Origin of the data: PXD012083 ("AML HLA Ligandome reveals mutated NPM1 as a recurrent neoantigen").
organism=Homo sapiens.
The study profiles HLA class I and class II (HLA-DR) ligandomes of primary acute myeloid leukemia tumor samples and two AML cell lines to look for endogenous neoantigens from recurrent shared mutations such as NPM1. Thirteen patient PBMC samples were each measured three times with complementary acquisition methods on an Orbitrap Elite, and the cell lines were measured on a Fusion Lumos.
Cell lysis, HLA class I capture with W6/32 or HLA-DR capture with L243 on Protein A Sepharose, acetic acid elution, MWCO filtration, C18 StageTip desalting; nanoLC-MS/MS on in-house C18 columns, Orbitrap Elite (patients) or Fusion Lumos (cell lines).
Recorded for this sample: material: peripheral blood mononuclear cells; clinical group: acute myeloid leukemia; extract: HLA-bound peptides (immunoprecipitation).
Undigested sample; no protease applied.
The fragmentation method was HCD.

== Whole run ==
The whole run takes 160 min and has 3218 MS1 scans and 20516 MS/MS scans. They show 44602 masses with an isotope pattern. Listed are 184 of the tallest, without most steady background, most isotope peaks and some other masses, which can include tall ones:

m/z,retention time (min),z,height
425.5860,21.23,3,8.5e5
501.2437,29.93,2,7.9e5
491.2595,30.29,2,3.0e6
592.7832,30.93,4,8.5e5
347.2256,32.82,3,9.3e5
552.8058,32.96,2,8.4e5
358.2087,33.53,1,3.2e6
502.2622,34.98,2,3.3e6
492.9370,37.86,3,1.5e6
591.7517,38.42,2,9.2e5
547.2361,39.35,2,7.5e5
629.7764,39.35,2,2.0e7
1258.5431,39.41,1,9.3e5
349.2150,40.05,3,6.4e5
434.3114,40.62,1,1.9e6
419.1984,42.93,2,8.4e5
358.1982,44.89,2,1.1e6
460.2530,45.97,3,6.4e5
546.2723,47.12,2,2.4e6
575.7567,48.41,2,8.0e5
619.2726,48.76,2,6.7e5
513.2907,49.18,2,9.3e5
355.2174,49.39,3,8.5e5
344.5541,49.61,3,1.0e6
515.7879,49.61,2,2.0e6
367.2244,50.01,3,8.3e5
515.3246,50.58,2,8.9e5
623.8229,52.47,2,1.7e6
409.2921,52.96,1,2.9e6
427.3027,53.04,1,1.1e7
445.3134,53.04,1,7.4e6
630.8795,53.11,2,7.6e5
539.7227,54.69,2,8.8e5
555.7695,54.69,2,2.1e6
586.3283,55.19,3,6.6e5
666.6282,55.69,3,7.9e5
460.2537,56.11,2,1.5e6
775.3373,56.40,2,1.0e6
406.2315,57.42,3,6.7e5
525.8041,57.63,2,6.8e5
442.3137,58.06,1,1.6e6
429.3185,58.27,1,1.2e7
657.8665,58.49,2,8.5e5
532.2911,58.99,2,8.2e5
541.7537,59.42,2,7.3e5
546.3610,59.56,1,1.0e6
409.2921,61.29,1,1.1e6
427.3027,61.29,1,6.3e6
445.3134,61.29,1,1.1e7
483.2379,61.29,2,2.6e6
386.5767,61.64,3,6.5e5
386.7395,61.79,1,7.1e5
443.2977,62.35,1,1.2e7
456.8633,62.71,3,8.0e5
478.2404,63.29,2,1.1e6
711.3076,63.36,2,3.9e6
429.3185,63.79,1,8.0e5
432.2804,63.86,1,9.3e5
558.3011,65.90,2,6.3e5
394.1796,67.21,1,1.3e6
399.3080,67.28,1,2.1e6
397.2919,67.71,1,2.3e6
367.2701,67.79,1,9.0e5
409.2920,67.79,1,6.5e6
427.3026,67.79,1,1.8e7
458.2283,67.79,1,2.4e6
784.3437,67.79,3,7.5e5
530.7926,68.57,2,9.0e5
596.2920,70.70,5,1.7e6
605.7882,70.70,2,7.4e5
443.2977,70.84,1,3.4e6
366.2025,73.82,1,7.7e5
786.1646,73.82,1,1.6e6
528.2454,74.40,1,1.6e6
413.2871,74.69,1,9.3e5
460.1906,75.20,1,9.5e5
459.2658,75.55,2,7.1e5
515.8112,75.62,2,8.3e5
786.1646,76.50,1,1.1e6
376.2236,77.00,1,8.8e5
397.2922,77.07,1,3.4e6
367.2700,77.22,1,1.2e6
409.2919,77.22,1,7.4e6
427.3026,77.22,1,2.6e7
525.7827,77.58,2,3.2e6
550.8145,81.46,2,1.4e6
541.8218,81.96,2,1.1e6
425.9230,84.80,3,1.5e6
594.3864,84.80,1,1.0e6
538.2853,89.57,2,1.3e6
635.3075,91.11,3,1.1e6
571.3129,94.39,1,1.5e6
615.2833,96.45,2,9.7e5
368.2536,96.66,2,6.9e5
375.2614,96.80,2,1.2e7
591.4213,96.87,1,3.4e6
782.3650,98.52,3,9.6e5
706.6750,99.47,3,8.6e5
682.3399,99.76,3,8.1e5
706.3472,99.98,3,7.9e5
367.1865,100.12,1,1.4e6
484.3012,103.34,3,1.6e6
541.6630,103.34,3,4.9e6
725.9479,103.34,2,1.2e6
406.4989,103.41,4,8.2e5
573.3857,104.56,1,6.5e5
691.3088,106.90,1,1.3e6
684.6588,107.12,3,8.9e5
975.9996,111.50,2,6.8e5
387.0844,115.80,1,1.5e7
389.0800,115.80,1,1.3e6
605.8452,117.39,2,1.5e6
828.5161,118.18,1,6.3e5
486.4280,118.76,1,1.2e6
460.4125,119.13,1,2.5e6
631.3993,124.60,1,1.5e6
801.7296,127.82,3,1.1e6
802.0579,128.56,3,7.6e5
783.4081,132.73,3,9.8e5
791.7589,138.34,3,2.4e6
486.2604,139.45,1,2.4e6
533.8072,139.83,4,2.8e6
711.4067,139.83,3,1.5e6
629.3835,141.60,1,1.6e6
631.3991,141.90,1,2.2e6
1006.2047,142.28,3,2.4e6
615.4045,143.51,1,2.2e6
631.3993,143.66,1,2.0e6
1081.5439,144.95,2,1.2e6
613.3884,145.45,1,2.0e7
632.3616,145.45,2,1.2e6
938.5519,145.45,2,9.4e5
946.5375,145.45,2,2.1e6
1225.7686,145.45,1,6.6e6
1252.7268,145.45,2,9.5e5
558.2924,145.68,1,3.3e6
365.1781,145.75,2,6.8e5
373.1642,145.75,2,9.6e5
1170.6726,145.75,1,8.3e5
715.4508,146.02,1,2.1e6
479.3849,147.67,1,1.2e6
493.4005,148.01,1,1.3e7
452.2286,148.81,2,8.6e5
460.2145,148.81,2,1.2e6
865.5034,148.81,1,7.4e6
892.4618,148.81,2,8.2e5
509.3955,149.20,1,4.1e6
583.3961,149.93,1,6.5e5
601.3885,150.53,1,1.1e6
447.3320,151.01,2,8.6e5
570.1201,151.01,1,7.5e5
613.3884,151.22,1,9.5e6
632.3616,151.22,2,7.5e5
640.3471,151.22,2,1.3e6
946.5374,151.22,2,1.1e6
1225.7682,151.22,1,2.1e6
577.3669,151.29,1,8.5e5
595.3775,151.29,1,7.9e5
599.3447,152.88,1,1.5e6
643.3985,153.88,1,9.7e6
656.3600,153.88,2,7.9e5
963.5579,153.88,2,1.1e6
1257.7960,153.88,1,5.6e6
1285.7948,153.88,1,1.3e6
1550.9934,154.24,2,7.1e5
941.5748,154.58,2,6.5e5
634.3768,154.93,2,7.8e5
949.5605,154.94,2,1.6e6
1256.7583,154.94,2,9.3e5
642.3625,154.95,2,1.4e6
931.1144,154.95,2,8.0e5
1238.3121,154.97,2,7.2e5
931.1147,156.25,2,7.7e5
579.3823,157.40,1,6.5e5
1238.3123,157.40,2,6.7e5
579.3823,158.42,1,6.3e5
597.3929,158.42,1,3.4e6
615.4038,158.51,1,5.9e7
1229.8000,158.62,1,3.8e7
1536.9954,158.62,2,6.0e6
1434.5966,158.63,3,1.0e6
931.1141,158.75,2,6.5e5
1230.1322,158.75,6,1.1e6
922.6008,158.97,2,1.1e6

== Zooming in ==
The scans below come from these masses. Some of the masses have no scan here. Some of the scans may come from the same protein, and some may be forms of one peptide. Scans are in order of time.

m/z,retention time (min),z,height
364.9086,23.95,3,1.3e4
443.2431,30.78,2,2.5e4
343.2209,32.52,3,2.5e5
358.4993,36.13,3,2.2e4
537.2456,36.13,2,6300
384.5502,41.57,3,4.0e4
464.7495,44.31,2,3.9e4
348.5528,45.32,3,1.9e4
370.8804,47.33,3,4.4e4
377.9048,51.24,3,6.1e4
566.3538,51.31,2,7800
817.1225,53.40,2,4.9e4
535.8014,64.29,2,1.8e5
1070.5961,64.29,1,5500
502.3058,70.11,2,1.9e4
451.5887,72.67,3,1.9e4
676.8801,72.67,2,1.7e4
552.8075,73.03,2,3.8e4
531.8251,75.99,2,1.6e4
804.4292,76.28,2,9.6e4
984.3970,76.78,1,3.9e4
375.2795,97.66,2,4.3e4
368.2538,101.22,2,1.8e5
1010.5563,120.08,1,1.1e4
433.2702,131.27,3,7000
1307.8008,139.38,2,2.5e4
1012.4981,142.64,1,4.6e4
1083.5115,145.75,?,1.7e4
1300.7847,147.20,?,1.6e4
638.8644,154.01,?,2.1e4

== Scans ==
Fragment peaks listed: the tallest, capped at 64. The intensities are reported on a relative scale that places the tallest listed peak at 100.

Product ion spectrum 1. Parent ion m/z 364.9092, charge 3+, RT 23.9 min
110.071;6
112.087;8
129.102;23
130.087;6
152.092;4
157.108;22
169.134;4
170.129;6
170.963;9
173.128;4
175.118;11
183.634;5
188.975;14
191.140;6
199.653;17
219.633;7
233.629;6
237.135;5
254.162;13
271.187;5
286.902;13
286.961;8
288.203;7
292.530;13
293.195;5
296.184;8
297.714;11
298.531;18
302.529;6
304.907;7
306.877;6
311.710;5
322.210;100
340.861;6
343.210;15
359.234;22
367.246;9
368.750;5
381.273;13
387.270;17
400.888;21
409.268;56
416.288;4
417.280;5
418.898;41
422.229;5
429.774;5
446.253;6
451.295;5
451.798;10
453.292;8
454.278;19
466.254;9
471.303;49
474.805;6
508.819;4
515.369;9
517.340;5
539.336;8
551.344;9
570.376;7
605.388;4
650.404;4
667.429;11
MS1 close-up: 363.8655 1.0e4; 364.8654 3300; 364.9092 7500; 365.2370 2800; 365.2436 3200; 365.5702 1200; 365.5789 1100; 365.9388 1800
Candidate sequences:
  RRLPVPRAK (prob. 0.99)
Source protein: Cytochrome c oxidase subunit 8A, mitochondrial (COX8A, P10176)
Assignments: 112.087 -> R-NH3 immonium, 129.102 -> y1-H2O, 130.087 -> y1-NH3, 157.108 -> b2 2+, 296.184 -> b2-NH3, 311.710 -> b5 2+, 359.234 -> prec-NH3 3+, 367.246 -> internal RLP, 409.268 -> b3-NH3, 429.774 -> b7-NH3 2+, 453.292 -> y4-H2O, 454.278 -> y4-NH3, 471.303 -> y4, 570.376 -> y5, 605.388 -> b5-NH3, 650.404 -> y6-NH3, 667.429 -> y6

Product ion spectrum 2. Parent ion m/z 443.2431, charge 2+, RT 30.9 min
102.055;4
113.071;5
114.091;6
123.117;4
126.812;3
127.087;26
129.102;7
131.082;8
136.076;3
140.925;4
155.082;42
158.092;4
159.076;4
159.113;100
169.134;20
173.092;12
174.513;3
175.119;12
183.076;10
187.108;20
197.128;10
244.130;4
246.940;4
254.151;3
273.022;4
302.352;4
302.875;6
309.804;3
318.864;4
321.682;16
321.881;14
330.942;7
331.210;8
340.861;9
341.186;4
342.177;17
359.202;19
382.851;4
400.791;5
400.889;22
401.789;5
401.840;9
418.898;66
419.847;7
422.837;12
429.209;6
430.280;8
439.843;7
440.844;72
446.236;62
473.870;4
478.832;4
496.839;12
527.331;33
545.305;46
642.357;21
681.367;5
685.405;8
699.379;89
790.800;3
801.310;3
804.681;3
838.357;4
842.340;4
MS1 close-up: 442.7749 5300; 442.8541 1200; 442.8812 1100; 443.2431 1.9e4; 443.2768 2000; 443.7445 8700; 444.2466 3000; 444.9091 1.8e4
Candidate sequences:
  SVGPVSPSR (prob. 0.99)
Source protein: Leukocyte immunoglobulin-like receptor subfamily A member 1 (LILRA1, O75019) (or a close relative)
Assignments: 127.087 -> internal GP-CO, 155.082 -> internal GP, 158.092 -> y1-NH3, 159.113 -> a2, 169.134 -> internal PV-CO, 175.119 -> y1, 187.108 -> b2, 197.128 -> internal PV, 244.130 -> b3, 254.151 -> internal VGP, 321.682 -> y6 2+, 341.186 -> b4, 342.177 -> y3-NH3, 359.202 -> y3, 429.209 -> y4-NH3, 446.236 -> y4, 545.305 -> y5, 642.357 -> y6, 681.367 -> y7-H2O, 699.379 -> y7

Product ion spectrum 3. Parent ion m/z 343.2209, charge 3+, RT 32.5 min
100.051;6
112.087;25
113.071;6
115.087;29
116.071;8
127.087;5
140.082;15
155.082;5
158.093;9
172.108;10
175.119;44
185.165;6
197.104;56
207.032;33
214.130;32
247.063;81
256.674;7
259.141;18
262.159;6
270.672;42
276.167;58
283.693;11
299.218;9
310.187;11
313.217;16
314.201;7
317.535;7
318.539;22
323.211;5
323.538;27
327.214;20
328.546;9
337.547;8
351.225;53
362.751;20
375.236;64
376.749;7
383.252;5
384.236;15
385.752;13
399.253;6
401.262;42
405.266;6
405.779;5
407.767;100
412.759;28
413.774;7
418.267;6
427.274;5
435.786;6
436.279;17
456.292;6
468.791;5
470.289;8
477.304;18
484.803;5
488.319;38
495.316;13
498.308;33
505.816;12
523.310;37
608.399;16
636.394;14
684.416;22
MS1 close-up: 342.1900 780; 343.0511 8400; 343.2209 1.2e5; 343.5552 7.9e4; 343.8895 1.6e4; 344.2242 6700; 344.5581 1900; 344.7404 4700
Candidate sequences:
  GRIGRLVTR (prob. 0.99)
Source protein: Glyceraldehyde-3-phosphate dehydrogenase (GAPDH, P04406)
Assignments: 112.087 -> R-NH3 immonium, 158.093 -> y1-NH3, 175.119 -> y1, 197.104 -> b2-NH3, 214.130 -> b2, 259.141 -> y2-NH3, 262.159 -> b5-NH3 2+, 270.672 -> b5 2+, 276.167 -> y2, 299.218 -> a3, 310.187 -> b3-NH3, 314.201 -> y5-NH3 2+, 327.214 -> b3, 337.547 -> prec-NH3 3+, 351.225 -> y6 2+, 375.236 -> y3, 376.749 -> b7 2+, 384.236 -> b4, 399.253 -> y7-NH3 2+, 407.767 -> y7 2+, 418.267 -> b8-H2O 2+, 427.274 -> b8 2+, 477.304 -> y8-NH3 2+, 488.319 -> y4, 523.310 -> b5-NH3, 636.394 -> b6-NH3, 684.416 -> y6-NH3

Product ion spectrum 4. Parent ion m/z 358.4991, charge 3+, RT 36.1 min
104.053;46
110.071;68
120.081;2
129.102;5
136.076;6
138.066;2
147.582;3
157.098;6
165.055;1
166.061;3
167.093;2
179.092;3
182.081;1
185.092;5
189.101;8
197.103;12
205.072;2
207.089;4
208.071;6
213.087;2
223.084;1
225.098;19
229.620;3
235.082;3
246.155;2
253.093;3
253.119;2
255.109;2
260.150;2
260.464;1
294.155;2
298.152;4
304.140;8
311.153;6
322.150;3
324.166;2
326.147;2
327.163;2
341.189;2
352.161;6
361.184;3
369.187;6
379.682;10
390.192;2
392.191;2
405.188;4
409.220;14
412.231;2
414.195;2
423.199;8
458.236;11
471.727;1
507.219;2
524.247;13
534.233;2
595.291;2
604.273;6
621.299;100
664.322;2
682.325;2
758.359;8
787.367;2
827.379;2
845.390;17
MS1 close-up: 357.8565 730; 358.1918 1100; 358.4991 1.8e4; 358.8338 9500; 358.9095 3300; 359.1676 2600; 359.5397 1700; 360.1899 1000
Candidate sequences:
  MPSHPDRAY (prob. 0.99)
Source protein: Tumor necrosis factor ligand superfamily member 13 (TNFSF13, O75888)
Assignments: 104.053 -> M immonium, 110.071 -> H immonium, 136.076 -> Y immonium, 157.098 -> internal PS-CO, 182.081 -> y1, 185.092 -> internal PS, 197.103 -> internal SH-CO, 207.089 -> internal SH-H2O, 213.087 -> internal PD, 225.098 -> internal SH, 253.119 -> y2, 304.140 -> internal PSH-H2O, 311.153 -> y5 2+, 322.150 -> internal PSH, 369.187 -> internal PDR, 379.682 -> y6 2+, 392.191 -> y3-NH3, 409.220 -> y3, 414.195 -> y7-H2O 2+, 423.199 -> y7 2+, 471.727 -> y8 2+, 507.219 -> y4-NH3, 524.247 -> y4, 534.233 -> internal PSHPD, 604.273 -> y5-NH3, 621.299 -> y5, 758.359 -> y6, 827.379 -> y7-H2O, 845.390 -> y7

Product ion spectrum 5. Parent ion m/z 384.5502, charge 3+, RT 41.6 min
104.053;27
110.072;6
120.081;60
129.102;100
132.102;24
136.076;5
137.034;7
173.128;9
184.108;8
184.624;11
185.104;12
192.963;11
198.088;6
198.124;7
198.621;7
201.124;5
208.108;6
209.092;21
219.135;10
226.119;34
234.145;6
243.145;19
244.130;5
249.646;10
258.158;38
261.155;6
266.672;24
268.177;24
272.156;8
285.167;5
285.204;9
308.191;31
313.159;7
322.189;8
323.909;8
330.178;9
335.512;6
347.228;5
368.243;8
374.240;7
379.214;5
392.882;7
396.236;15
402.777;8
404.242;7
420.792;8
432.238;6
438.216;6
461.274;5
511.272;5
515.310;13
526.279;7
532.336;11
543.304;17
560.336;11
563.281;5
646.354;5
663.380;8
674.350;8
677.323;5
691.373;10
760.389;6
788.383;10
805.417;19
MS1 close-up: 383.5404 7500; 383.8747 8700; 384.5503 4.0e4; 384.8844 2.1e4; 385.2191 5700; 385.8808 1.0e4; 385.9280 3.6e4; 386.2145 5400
Candidate sequences:
  KRQFMNKSL (prob. 0.99)
Source protein: Actin-related protein 2/3 complex subunit 3 (ARPC3, O15145)
Assignments: 104.053 -> M immonium, 120.081 -> F immonium, 132.102 -> y1, 198.621 -> b3-NH3 2+, 201.124 -> y2-H2O, 219.135 -> y2, 268.177 -> b2-NH3, 272.156 -> b4-NH3 2+, 285.204 -> b2, 330.178 -> internal NKS, 347.228 -> y3, 396.236 -> b3-NH3, 432.238 -> internal RQF, 461.274 -> y4, 532.336 -> a4, 543.304 -> b4-NH3, 560.336 -> b4, 563.281 -> internal RQFM, 663.380 -> a5, 674.350 -> b5-NH3, 691.373 -> b5, 788.383 -> b6-NH3, 805.417 -> b6

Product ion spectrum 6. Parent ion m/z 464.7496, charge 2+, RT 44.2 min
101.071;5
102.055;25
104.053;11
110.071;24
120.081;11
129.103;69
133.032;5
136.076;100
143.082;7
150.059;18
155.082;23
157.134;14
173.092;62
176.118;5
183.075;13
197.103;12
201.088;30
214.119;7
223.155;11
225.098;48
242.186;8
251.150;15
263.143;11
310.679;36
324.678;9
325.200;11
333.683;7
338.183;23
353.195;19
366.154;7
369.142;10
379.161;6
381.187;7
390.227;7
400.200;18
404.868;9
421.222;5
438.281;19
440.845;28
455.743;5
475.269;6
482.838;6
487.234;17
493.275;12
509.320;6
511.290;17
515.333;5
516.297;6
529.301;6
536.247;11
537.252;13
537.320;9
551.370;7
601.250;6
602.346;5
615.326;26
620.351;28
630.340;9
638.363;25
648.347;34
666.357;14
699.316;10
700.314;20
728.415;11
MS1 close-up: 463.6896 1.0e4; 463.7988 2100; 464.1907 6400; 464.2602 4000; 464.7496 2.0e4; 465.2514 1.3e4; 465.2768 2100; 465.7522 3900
Candidate sequences:
  EALKSHIM (prob. 0.99)
Source protein: T-complex protein 1 subunit epsilon (CCT5, P48643)
Assignments: 102.055 -> a1, 104.053 -> M immonium, 110.071 -> H immonium, 150.059 -> y1, 173.092 -> a2, 183.075 -> b2-H2O, 201.088 -> b2, 263.143 -> y2, 324.678 -> b6-H2O 2+, 333.683 -> b6 2+, 338.183 -> internal SHI, 353.195 -> internal KSH, 390.227 -> b7 2+, 400.200 -> y3, 455.743 -> prec-H2O 2+, 487.234 -> y4, 511.290 -> b5-H2O, 529.301 -> b5, 615.326 -> y5, 638.363 -> a6, 648.347 -> b6-H2O, 666.357 -> b6, 728.415 -> y6

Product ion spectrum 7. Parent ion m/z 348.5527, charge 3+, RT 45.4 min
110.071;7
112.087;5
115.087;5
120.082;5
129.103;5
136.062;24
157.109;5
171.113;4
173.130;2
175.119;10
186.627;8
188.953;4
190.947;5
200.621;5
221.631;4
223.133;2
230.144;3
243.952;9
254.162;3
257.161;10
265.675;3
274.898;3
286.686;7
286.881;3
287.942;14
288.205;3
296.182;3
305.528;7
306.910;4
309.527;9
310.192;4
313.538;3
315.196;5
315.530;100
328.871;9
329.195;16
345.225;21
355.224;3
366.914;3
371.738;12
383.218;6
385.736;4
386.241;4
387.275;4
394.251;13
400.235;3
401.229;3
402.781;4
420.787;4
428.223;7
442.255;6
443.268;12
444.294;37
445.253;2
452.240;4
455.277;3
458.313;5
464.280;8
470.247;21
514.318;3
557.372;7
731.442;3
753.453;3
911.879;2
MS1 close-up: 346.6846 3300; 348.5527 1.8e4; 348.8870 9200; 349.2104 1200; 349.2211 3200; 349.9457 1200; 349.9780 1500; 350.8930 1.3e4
Candidate sequences:
  RRSSIGLRV (prob. 0.99)
Source protein: Cell division cycle-associated 7-like protein (CDCA7L, Q96GN5)
Assignments: 112.087 -> R-NH3 immonium, 157.109 -> b2 2+, 200.621 -> b3 2+, 257.161 -> y2-NH3, 296.182 -> b2-NH3, 329.195 -> b6 2+, 383.218 -> b3-NH3, 385.736 -> b7 2+, 387.275 -> y3, 400.235 -> b3, 444.294 -> y4, 455.277 -> b8-NH3 2+, 470.247 -> b4-NH3, 557.372 -> y5, 731.442 -> y7

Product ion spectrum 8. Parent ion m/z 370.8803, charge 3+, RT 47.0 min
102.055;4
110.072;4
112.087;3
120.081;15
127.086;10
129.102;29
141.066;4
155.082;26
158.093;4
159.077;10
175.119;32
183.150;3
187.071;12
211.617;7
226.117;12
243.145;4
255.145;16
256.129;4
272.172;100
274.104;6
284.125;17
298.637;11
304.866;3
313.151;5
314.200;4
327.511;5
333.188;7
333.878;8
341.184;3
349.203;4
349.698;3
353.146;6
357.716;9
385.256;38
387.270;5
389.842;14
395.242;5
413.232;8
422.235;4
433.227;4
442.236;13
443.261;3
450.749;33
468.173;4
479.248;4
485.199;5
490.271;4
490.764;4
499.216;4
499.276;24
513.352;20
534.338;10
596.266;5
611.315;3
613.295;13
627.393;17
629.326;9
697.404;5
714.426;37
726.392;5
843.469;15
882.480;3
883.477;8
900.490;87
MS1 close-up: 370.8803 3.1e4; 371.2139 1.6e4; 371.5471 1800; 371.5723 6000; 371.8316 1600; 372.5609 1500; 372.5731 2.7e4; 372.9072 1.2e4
Candidate sequences:
  LPGESNKIPR (prob. 0.99)
Source protein: Serglycin (SRGN, P10124)
Assignments: 102.055 -> E immonium, 112.087 -> R-NH3 immonium, 127.086 -> internal PG-CO, 155.082 -> internal PG, 158.093 -> y1-NH3, 159.077 -> internal GE-CO, 175.119 -> y1, 183.150 -> a2, 187.071 -> internal GE, 243.145 -> internal NK, 255.145 -> y2-NH3, 272.172 -> y2, 274.104 -> internal GES, 284.125 -> internal PGE, 314.200 -> y5 2+, 333.188 -> y9 3+, 349.203 -> y6-NH3 2+, 357.716 -> y6 2+, 385.256 -> y3, 413.232 -> y7-H2O 2+, 422.235 -> y7 2+, 442.236 -> y8-NH3 2+, 443.261 -> internal SNKI, 450.749 -> y8 2+, 485.199 -> internal PGESN, 490.271 -> y9-H2O 2+, 490.764 -> y9-NH3 2+, 499.276 -> y9 2+, 513.352 -> y4, 613.295 -> internal PGESNK, 627.393 -> y5, 697.404 -> y6-NH3, 714.426 -> y6, 843.469 -> y7, 882.480 -> y8-H2O, 900.490 -> y8

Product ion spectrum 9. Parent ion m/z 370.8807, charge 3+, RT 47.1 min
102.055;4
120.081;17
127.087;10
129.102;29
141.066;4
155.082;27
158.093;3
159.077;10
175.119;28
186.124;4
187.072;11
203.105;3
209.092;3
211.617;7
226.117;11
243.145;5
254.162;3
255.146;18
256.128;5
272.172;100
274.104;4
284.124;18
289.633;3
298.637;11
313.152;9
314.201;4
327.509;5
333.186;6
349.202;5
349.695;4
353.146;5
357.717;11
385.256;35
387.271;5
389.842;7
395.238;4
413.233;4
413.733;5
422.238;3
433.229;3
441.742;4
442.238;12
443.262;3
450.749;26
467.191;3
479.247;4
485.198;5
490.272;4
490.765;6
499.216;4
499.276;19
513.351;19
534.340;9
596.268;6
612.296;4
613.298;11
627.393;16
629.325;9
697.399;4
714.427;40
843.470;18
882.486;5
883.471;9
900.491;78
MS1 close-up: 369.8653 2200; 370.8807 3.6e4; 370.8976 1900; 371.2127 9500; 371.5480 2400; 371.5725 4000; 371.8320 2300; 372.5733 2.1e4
Same precursor as scan 8 and at about the same time. The peaks in common include that scan's y6, y6 2+, y7, y7 2+, y8, y8 2+, y9 2+ and y9 3+.
Candidate sequences:
  LPGESNKIPR (prob. 0.99)
Source protein: Serglycin (SRGN, P10124)
Assignments: 102.055 -> E immonium, 127.087 -> internal PG-CO, 155.082 -> internal PG, 158.093 -> y1-NH3, 159.077 -> internal GE-CO, 175.119 -> y1, 187.072 -> internal GE, 243.145 -> internal NK, 254.162 -> y2-H2O, 255.146 -> y2-NH3, 272.172 -> y2, 274.104 -> internal GES, 284.124 -> internal PGE, 314.201 -> y5 2+, 333.186 -> y9 3+, 349.202 -> y6-NH3 2+, 357.717 -> y6 2+, 385.256 -> y3, 413.233 -> y7-H2O 2+, 422.238 -> y7 2+, 441.742 -> y8-H2O 2+, 442.238 -> y8-NH3 2+, 443.262 -> internal SNKI, 450.749 -> y8 2+, 485.198 -> internal PGESN, 490.272 -> y9-H2O 2+, 490.765 -> y9-NH3 2+, 499.276 -> y9 2+, 513.351 -> y4, 613.298 -> internal PGESNK, 627.393 -> y5, 697.399 -> y6-NH3, 714.427 -> y6, 843.470 -> y7, 882.486 -> y8-H2O, 883.471 -> y8-NH3, 900.491 -> y8

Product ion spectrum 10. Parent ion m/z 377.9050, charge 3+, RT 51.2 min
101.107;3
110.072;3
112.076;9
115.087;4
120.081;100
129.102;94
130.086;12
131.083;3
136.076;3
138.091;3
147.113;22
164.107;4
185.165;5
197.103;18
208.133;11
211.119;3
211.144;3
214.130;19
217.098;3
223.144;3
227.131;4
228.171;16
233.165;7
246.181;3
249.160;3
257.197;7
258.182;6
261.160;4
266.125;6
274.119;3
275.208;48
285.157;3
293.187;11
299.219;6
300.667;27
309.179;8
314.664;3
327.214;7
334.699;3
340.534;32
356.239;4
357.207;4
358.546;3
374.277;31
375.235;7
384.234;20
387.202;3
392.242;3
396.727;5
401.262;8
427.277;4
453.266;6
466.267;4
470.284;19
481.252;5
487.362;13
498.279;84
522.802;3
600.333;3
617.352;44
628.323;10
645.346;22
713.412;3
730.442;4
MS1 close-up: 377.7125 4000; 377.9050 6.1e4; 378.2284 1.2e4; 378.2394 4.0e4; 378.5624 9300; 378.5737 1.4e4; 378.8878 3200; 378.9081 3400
Candidate sequences:
  GRIGNFIVKK (prob. 0.99)
Source protein: Sorbitol dehydrogenase (SORD, Q00796)
Assignments: 101.107 -> K immonium, 120.081 -> F immonium, 129.102 -> y1-H2O, 130.086 -> y1-NH3, 147.113 -> y1, 197.103 -> b2-NH3, 214.130 -> b2, 228.171 -> internal VK, 233.165 -> internal FI-CO, 257.197 -> y2-H2O, 258.182 -> y2-NH3, 261.160 -> internal FI, 275.208 -> y2, 285.157 -> internal IGN, 299.219 -> a3, 314.664 -> b6-NH3 2+, 327.214 -> b3, 356.239 -> a4, 374.277 -> y3, 384.234 -> b4, 470.284 -> a5, 481.252 -> b5-NH3, 487.362 -> y4, 498.279 -> b5, 617.352 -> a6, 628.323 -> b6-NH3, 645.346 -> b6

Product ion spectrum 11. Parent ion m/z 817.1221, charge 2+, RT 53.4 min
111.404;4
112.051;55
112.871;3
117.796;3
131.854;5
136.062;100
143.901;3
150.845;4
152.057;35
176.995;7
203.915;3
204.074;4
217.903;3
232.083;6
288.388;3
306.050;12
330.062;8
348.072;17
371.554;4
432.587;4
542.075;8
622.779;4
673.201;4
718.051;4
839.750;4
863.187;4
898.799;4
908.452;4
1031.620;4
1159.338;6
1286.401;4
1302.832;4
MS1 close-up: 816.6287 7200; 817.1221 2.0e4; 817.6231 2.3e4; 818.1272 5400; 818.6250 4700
Candidate sequences: no confident match

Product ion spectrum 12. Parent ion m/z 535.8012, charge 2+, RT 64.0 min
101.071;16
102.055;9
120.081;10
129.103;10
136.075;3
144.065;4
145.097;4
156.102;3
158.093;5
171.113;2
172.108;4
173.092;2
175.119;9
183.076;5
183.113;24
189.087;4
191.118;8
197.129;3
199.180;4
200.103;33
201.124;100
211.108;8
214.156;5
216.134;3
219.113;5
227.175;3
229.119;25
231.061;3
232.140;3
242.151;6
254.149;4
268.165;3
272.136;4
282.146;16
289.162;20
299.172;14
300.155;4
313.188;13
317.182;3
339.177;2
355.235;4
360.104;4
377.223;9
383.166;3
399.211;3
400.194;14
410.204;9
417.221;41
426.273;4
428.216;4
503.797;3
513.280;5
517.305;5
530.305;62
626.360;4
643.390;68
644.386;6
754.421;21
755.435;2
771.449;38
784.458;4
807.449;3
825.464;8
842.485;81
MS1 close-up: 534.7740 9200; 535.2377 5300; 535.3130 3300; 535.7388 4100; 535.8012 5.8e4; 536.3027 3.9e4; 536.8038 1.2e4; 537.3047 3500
Candidate sequences:
  EVAQLIQGGR (prob. 0.99)
Source protein: Mitochondrial pyruvate carrier 1 (MPC1, Q9Y5U8)
Assignments: 101.071 -> Q immonium, 102.055 -> a1, 158.093 -> y1-NH3, 171.113 -> internal VA, 172.108 -> internal AQ-CO, 175.119 -> y1, 199.180 -> internal LI-CO, 200.103 -> internal AQ, 201.124 -> a2, 211.108 -> b2-H2O, 214.156 -> internal QL-CO, 227.175 -> internal LI, 229.119 -> b2, 232.140 -> y2, 242.151 -> internal QL, 272.136 -> y3-NH3, 282.146 -> b3-H2O, 289.162 -> y3, 299.172 -> internal VAQ, 300.155 -> b3, 313.188 -> internal AQL, 355.235 -> internal QLI, 399.211 -> y4-H2O, 400.194 -> y4-NH3, 410.204 -> b4-H2O, 417.221 -> y4, 426.273 -> internal AQLI, 428.216 -> b4, 513.280 -> y5-NH3, 530.305 -> y5, 626.360 -> y6-NH3, 643.390 -> y6, 754.421 -> y7-NH3, 771.449 -> y7, 825.464 -> y8-NH3, 842.485 -> y8

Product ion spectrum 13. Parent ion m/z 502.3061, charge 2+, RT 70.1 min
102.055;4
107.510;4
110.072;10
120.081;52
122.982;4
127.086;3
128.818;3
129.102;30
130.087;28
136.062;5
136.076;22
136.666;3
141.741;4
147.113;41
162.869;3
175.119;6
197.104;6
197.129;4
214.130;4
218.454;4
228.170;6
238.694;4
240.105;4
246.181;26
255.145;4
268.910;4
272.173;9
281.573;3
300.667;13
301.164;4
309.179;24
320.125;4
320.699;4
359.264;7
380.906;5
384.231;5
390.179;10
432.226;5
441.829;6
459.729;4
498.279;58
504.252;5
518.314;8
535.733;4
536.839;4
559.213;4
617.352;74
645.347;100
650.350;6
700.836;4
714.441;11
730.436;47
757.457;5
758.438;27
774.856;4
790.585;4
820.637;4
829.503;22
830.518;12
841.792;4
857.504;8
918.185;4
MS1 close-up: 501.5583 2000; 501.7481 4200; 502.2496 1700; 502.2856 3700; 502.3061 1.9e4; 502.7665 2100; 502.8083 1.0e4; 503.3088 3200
Compared with scan 10, this peptide measures about 128.10 Da lighter. The peaks in common include scan 10's b2, b5, b6 and y1. Moved by the same mass: scan 10's y3 to 246.181 (y2 here), y4 to 359.264 (y3 here).
Candidate sequences:
  GRIGNFIVK (prob. 0.99)
Source protein: Sorbitol dehydrogenase (SORD, Q00796)
Assignments: 120.081 -> F immonium, 129.102 -> y1-H2O, 130.087 -> y1-NH3, 147.113 -> y1, 197.104 -> b2-NH3, 214.130 -> b2, 228.170 -> y2-H2O, 246.181 -> y2, 359.264 -> y3, 432.226 -> internal IGNF, 498.279 -> b5, 617.352 -> a6, 645.347 -> b6, 730.436 -> a7, 758.438 -> b7, 829.503 -> a8, 857.504 -> b8

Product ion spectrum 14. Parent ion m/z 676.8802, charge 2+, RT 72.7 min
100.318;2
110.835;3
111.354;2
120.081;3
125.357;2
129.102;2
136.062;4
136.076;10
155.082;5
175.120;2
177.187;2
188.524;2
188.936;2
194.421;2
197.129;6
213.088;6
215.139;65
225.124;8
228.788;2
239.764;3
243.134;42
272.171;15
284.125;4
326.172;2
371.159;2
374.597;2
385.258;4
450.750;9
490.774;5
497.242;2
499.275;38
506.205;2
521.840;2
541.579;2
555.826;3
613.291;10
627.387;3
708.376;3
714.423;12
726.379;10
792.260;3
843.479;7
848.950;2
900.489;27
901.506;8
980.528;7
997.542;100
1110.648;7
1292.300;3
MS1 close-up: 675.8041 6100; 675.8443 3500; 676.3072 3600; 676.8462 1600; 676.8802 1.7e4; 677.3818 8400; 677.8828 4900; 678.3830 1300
Against scan 9, this peptide measures about 242.13 Da heavier. Recurring here: scan 9's y2, y3, y5, y6, y7, y8, y8 2+ and y9 2+.
Candidate sequences:
  ELLPGESNKIPR (prob. 0.99)
Source protein: Serglycin (SRGN, P10124)
Assignments: 155.082 -> internal PG, 175.120 -> y1, 215.139 -> a2, 225.124 -> b2-H2O, 243.134 -> b2, 272.171 -> y2, 284.125 -> internal PGE, 371.159 -> internal PGES, 385.258 -> y3, 450.750 -> y8 2+, 499.275 -> y9 2+, 555.826 -> y10 2+, 613.291 -> internal PGESNK, 627.387 -> y5, 714.423 -> y6, 726.379 -> b7, 843.479 -> y7, 900.489 -> y8, 980.528 -> y9-NH3, 997.542 -> y9, 1110.648 -> y10

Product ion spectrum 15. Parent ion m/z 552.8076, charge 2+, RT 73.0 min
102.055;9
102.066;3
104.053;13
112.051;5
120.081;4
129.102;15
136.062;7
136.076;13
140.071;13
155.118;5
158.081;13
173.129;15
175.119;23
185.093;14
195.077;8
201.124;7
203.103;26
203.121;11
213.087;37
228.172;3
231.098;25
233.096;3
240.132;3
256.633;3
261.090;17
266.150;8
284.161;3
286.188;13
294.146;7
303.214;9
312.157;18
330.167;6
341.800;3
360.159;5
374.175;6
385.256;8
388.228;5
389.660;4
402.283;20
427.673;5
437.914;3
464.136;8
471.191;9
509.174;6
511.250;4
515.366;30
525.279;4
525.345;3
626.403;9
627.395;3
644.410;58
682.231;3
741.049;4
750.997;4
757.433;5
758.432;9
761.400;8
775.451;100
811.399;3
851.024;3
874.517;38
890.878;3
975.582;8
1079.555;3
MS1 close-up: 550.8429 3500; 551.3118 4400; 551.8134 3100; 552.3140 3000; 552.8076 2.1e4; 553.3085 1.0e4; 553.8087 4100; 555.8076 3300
Candidate sequences:
  ETVMEIVKR (prob. 0.99)
Source protein: F-box/LRR-repeat protein 17 (FBXL17, Q9UF56)
Assignments: 102.055 -> a1, 104.053 -> M immonium, 173.129 -> internal TV-CO, 175.119 -> y1, 201.124 -> internal TV, 203.103 -> a2, 213.087 -> b2-H2O, 228.172 -> internal VK, 231.098 -> b2, 233.096 -> internal ME-CO, 261.090 -> internal ME, 286.188 -> y2-NH3, 303.214 -> y2, 312.157 -> b3-H2O, 330.167 -> b3, 360.159 -> internal VME, 374.175 -> internal MEI, 385.256 -> y3-NH3, 388.228 -> y6 2+, 402.283 -> y3, 515.366 -> y4, 626.403 -> y5-H2O, 644.410 -> y5, 757.433 -> y6-H2O, 758.432 -> y6-NH3, 775.451 -> y6, 874.517 -> y7

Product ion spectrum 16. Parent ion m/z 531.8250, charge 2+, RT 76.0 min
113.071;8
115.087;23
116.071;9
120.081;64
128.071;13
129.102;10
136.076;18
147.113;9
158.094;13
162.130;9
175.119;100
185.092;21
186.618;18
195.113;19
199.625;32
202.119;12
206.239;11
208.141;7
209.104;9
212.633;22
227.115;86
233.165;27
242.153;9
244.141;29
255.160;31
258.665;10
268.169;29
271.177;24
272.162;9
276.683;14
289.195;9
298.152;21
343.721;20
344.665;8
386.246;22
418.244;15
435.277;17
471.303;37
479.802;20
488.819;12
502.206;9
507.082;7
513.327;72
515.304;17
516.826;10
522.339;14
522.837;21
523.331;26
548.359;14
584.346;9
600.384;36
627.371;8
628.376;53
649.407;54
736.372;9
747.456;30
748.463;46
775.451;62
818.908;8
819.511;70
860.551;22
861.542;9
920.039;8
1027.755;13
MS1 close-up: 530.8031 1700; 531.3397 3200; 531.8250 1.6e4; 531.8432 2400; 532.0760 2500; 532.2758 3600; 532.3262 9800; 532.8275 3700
Candidate sequences:
  SRAVTIFIR (prob. 0.99)
Source protein: T-complex protein 1 subunit epsilon (CCT5, P48643)
Assignments: 120.081 -> F immonium, 158.094 -> y1-NH3, 175.119 -> y1, 227.115 -> b2-NH3, 244.141 -> b2, 271.177 -> y2-NH3, 272.162 -> internal AVT, 298.152 -> b3-NH3, 418.244 -> y3-NH3, 435.277 -> y3, 479.802 -> y8-NH3 2+, 548.359 -> y4, 600.384 -> a6, 628.376 -> b6, 649.407 -> y5, 747.456 -> a7, 748.463 -> y6, 775.451 -> b7, 819.511 -> y7

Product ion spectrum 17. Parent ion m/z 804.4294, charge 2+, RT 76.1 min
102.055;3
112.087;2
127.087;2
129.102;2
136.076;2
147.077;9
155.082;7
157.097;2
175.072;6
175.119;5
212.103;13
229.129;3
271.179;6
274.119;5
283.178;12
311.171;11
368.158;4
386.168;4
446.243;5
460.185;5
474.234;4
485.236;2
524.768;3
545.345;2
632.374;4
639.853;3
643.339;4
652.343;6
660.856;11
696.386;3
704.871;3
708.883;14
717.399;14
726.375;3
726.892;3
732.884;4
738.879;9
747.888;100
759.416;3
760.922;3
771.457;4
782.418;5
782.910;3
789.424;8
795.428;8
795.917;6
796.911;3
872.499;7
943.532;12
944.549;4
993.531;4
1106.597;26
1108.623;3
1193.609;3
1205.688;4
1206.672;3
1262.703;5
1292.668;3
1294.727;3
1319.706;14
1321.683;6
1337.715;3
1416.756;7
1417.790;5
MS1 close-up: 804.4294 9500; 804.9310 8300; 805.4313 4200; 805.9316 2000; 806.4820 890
Candidate sequences: no peptide assigned

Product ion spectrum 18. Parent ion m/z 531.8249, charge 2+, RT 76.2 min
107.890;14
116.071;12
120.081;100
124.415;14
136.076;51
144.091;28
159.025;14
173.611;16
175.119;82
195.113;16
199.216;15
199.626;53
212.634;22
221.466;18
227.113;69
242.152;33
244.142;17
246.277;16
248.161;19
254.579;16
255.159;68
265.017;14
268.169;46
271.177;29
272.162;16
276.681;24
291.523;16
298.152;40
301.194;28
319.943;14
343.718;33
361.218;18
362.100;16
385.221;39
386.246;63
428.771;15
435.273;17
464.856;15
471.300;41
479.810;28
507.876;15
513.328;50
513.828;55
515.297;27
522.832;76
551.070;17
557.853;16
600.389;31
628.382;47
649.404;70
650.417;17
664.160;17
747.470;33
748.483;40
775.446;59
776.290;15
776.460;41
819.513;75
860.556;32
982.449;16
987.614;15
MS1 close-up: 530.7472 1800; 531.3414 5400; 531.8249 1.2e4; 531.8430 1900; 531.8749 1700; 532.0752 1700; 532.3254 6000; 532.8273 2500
Same precursor as scan 16 and at about the same time. Shared peaks include scan 16's b2, b6, b7, y1, y3, y5 and y7.
Candidate sequences:
  SRAVTIFIR (prob. 0.99)
Source protein: T-complex protein 1 subunit epsilon (CCT5, P48643)
Assignments: 120.081 -> F immonium, 175.119 -> y1, 227.113 -> b2-NH3, 244.142 -> b2, 271.177 -> y2-NH3, 272.162 -> internal AVT, 298.152 -> b3-NH3, 435.273 -> y3, 515.297 -> b5, 600.389 -> a6, 628.382 -> b6, 649.404 -> y5, 748.483 -> y6, 775.446 -> b7, 819.513 -> y7

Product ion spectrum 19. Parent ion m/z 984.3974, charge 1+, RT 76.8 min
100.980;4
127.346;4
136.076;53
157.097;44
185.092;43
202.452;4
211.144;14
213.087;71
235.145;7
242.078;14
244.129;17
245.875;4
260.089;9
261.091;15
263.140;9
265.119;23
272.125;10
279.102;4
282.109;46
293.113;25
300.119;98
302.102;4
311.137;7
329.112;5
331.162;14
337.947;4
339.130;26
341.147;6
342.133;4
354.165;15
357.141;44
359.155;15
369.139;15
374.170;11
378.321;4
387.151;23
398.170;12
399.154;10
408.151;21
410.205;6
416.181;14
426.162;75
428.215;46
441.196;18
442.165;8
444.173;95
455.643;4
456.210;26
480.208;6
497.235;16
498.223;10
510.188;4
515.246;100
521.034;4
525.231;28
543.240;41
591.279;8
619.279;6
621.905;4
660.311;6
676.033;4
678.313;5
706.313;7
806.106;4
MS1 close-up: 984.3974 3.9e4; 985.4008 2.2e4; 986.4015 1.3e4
Candidate sequences:
  SPDSGVYEM (prob. 0.99)
Source protein: Protein mono-ADP-ribosyltransferase PARP14 (PARP14, Q460N5)
Assignments: 136.076 -> Y immonium, 157.097 -> a2, 185.092 -> b2, 213.087 -> internal PD, 235.145 -> internal VY-CO, 242.078 -> internal DSG-H2O, 244.129 -> internal SGV, 260.089 -> internal DSG, 261.091 -> y2-H2O, 263.140 -> internal VY, 265.119 -> internal YE-CO, 272.125 -> a3, 279.102 -> y2, 293.113 -> internal YE, 300.119 -> b3, 357.141 -> internal PDSG, 359.155 -> a4, 369.139 -> b4-H2O, 387.151 -> b4, 416.181 -> a5, 426.162 -> b5-H2O, 442.165 -> y3, 444.173 -> b5, 456.210 -> internal PDSGV, 515.246 -> a6, 525.231 -> b6-H2O, 543.240 -> b6, 678.313 -> a7, 706.313 -> b7

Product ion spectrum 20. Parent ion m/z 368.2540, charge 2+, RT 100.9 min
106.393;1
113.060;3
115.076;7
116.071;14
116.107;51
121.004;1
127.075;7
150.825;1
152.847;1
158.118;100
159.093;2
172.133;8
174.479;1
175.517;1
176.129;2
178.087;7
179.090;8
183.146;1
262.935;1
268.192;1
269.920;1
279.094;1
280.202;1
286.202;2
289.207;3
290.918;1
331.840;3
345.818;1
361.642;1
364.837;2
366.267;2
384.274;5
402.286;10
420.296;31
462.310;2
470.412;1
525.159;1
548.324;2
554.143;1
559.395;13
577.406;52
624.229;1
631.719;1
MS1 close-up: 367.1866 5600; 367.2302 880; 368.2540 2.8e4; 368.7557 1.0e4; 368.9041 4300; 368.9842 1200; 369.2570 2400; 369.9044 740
Candidate sequences: no confident match

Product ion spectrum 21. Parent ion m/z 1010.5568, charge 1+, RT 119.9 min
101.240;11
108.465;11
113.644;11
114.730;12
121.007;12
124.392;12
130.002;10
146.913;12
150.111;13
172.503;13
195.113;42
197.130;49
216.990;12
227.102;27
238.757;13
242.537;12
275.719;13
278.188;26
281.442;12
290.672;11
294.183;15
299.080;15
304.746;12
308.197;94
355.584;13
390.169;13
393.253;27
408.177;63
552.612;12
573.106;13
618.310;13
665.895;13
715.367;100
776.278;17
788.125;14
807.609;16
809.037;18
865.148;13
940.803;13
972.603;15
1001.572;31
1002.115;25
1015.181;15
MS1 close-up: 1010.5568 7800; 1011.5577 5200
Candidate sequences:
  VPVPPLPEY (prob. 0.98)
Source protein: ATP synthase peripheral stalk subunit b, mitochondrial (ATP5PB, P24539)
Assignments: 197.130 -> b2, 294.183 -> internal PVP, 308.197 -> internal PPL, 390.169 -> y3-H2O, 393.253 -> b4, 408.177 -> y3, 618.310 -> y5, 715.367 -> y6

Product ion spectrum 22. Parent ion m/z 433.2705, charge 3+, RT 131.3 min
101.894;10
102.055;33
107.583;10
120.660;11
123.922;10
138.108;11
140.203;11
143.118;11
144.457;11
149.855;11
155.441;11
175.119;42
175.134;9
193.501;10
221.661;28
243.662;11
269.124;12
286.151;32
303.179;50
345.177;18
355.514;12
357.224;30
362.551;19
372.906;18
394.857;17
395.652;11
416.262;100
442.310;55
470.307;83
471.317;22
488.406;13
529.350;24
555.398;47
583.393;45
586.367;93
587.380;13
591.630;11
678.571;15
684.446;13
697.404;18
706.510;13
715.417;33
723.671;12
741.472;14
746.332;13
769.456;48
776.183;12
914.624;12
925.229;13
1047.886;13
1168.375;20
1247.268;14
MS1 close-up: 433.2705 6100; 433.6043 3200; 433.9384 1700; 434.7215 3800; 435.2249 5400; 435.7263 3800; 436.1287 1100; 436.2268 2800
Candidate sequences:
  LRSLLEGLLQR (prob. 0.99)
Source protein: Beta-adrenergic receptor kinase 1 (GRK2, P25098)
Assignments: 102.055 -> E immonium, 175.119 -> y1, 286.151 -> y2-NH3, 303.179 -> y2, 357.224 -> b3, 416.262 -> y3, 442.310 -> a4, 470.307 -> b4, 529.350 -> y4, 555.398 -> a5, 583.393 -> b5, 586.367 -> y5, 697.404 -> y6-H2O, 715.417 -> y6, 769.456 -> b7

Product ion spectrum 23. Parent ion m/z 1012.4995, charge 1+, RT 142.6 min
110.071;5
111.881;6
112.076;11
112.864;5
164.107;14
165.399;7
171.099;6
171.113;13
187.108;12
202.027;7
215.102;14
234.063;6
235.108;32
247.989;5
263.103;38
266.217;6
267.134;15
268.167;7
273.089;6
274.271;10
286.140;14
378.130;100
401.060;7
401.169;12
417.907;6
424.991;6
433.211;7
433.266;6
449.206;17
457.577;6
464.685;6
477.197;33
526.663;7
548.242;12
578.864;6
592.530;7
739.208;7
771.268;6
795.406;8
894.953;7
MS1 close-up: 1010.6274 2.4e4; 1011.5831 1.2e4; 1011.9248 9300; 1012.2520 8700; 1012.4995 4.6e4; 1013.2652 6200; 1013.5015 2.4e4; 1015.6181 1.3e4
Candidate sequences:
  DFDVAVVTF (prob. 0.99)
Source protein: Protein mono-ADP-ribosyltransferase PARP14 (PARP14, Q460N5)
Assignments: 171.113 -> internal VA, 187.108 -> internal DV-CO, 215.102 -> internal DV, 235.108 -> a2, 263.103 -> b2, 267.134 -> y2, 286.140 -> internal DVA, 378.130 -> b3, 433.211 -> internal FDVA, 449.206 -> a4, 477.197 -> b4

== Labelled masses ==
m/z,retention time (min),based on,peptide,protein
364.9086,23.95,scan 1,RRLPVPRAK,COX8A
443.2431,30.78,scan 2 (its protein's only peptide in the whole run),SVGPVSPSR,LILRA1 (or a close relative) (rests on one peptide)
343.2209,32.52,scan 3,GRIGRLVTR,GAPDH
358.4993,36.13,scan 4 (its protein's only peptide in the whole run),MPSHPDRAY,TNFSF13 (rests on one peptide)
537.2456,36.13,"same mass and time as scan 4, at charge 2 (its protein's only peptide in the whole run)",MPSHPDRAY,TNFSF13 (rests on one peptide)
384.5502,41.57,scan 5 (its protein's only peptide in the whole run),KRQFMNKSL,ARPC3 (rests on one peptide)
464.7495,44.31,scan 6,EALKSHIM,CCT5
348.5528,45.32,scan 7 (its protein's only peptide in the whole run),RRSSIGLRV,CDCA7L (rests on one peptide)
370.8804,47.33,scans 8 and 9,LPGESNKIPR,SRGN
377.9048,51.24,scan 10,GRIGNFIVKK,SORD
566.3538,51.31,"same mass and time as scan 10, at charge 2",GRIGNFIVKK,SORD
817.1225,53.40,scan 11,unknown,-
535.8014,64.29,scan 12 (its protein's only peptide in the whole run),EVAQLIQGGR,MPC1 (rests on one peptide)
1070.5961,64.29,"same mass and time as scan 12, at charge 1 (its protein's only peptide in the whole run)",EVAQLIQGGR,MPC1 (rests on one peptide)
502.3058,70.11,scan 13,GRIGNFIVK,SORD
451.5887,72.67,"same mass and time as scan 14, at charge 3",ELLPGESNKIPR,SRGN
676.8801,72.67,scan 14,ELLPGESNKIPR,SRGN
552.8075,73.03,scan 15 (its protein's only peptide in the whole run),ETVMEIVKR,FBXL17 (rests on one peptide)
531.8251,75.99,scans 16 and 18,SRAVTIFIR,CCT5
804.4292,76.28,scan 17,unknown,-
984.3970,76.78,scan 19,SPDSGVYEM,PARP14
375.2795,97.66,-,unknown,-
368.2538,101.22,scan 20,unknown,-
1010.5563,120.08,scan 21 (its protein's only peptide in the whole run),VPVPPLPEY,ATP5PB (rests on one peptide)
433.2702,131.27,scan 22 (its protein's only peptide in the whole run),LRSLLEGLLQR,GRK2 (rests on one peptide)
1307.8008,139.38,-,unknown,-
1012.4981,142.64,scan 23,DFDVAVVTF,PARP14
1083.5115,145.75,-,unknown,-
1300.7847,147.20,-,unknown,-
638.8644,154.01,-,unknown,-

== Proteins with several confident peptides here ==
- Scans 6, 16 and 18: 2 peptides of T-complex protein 1 subunit epsilon (CCT5, P48643). These scans cover residues 32-39 and 380-388 of its 541 residues.
- Scans 8, 9 and 14: 2 peptides of Serglycin (SRGN, P10124). These scans cover residues 58-69 of its 158 residues.
- Scans 10 and 13: 2 peptides of Sorbitol dehydrogenase (SORD, Q00796). These scans cover residues 55-64 of its 357 residues.
- Scans 19 and 23: 2 peptides of Protein mono-ADP-ribosyltransferase PARP14 (PARP14, Q460N5). These scans cover residues 187-195 and 1214-1222 of its 1801 residues.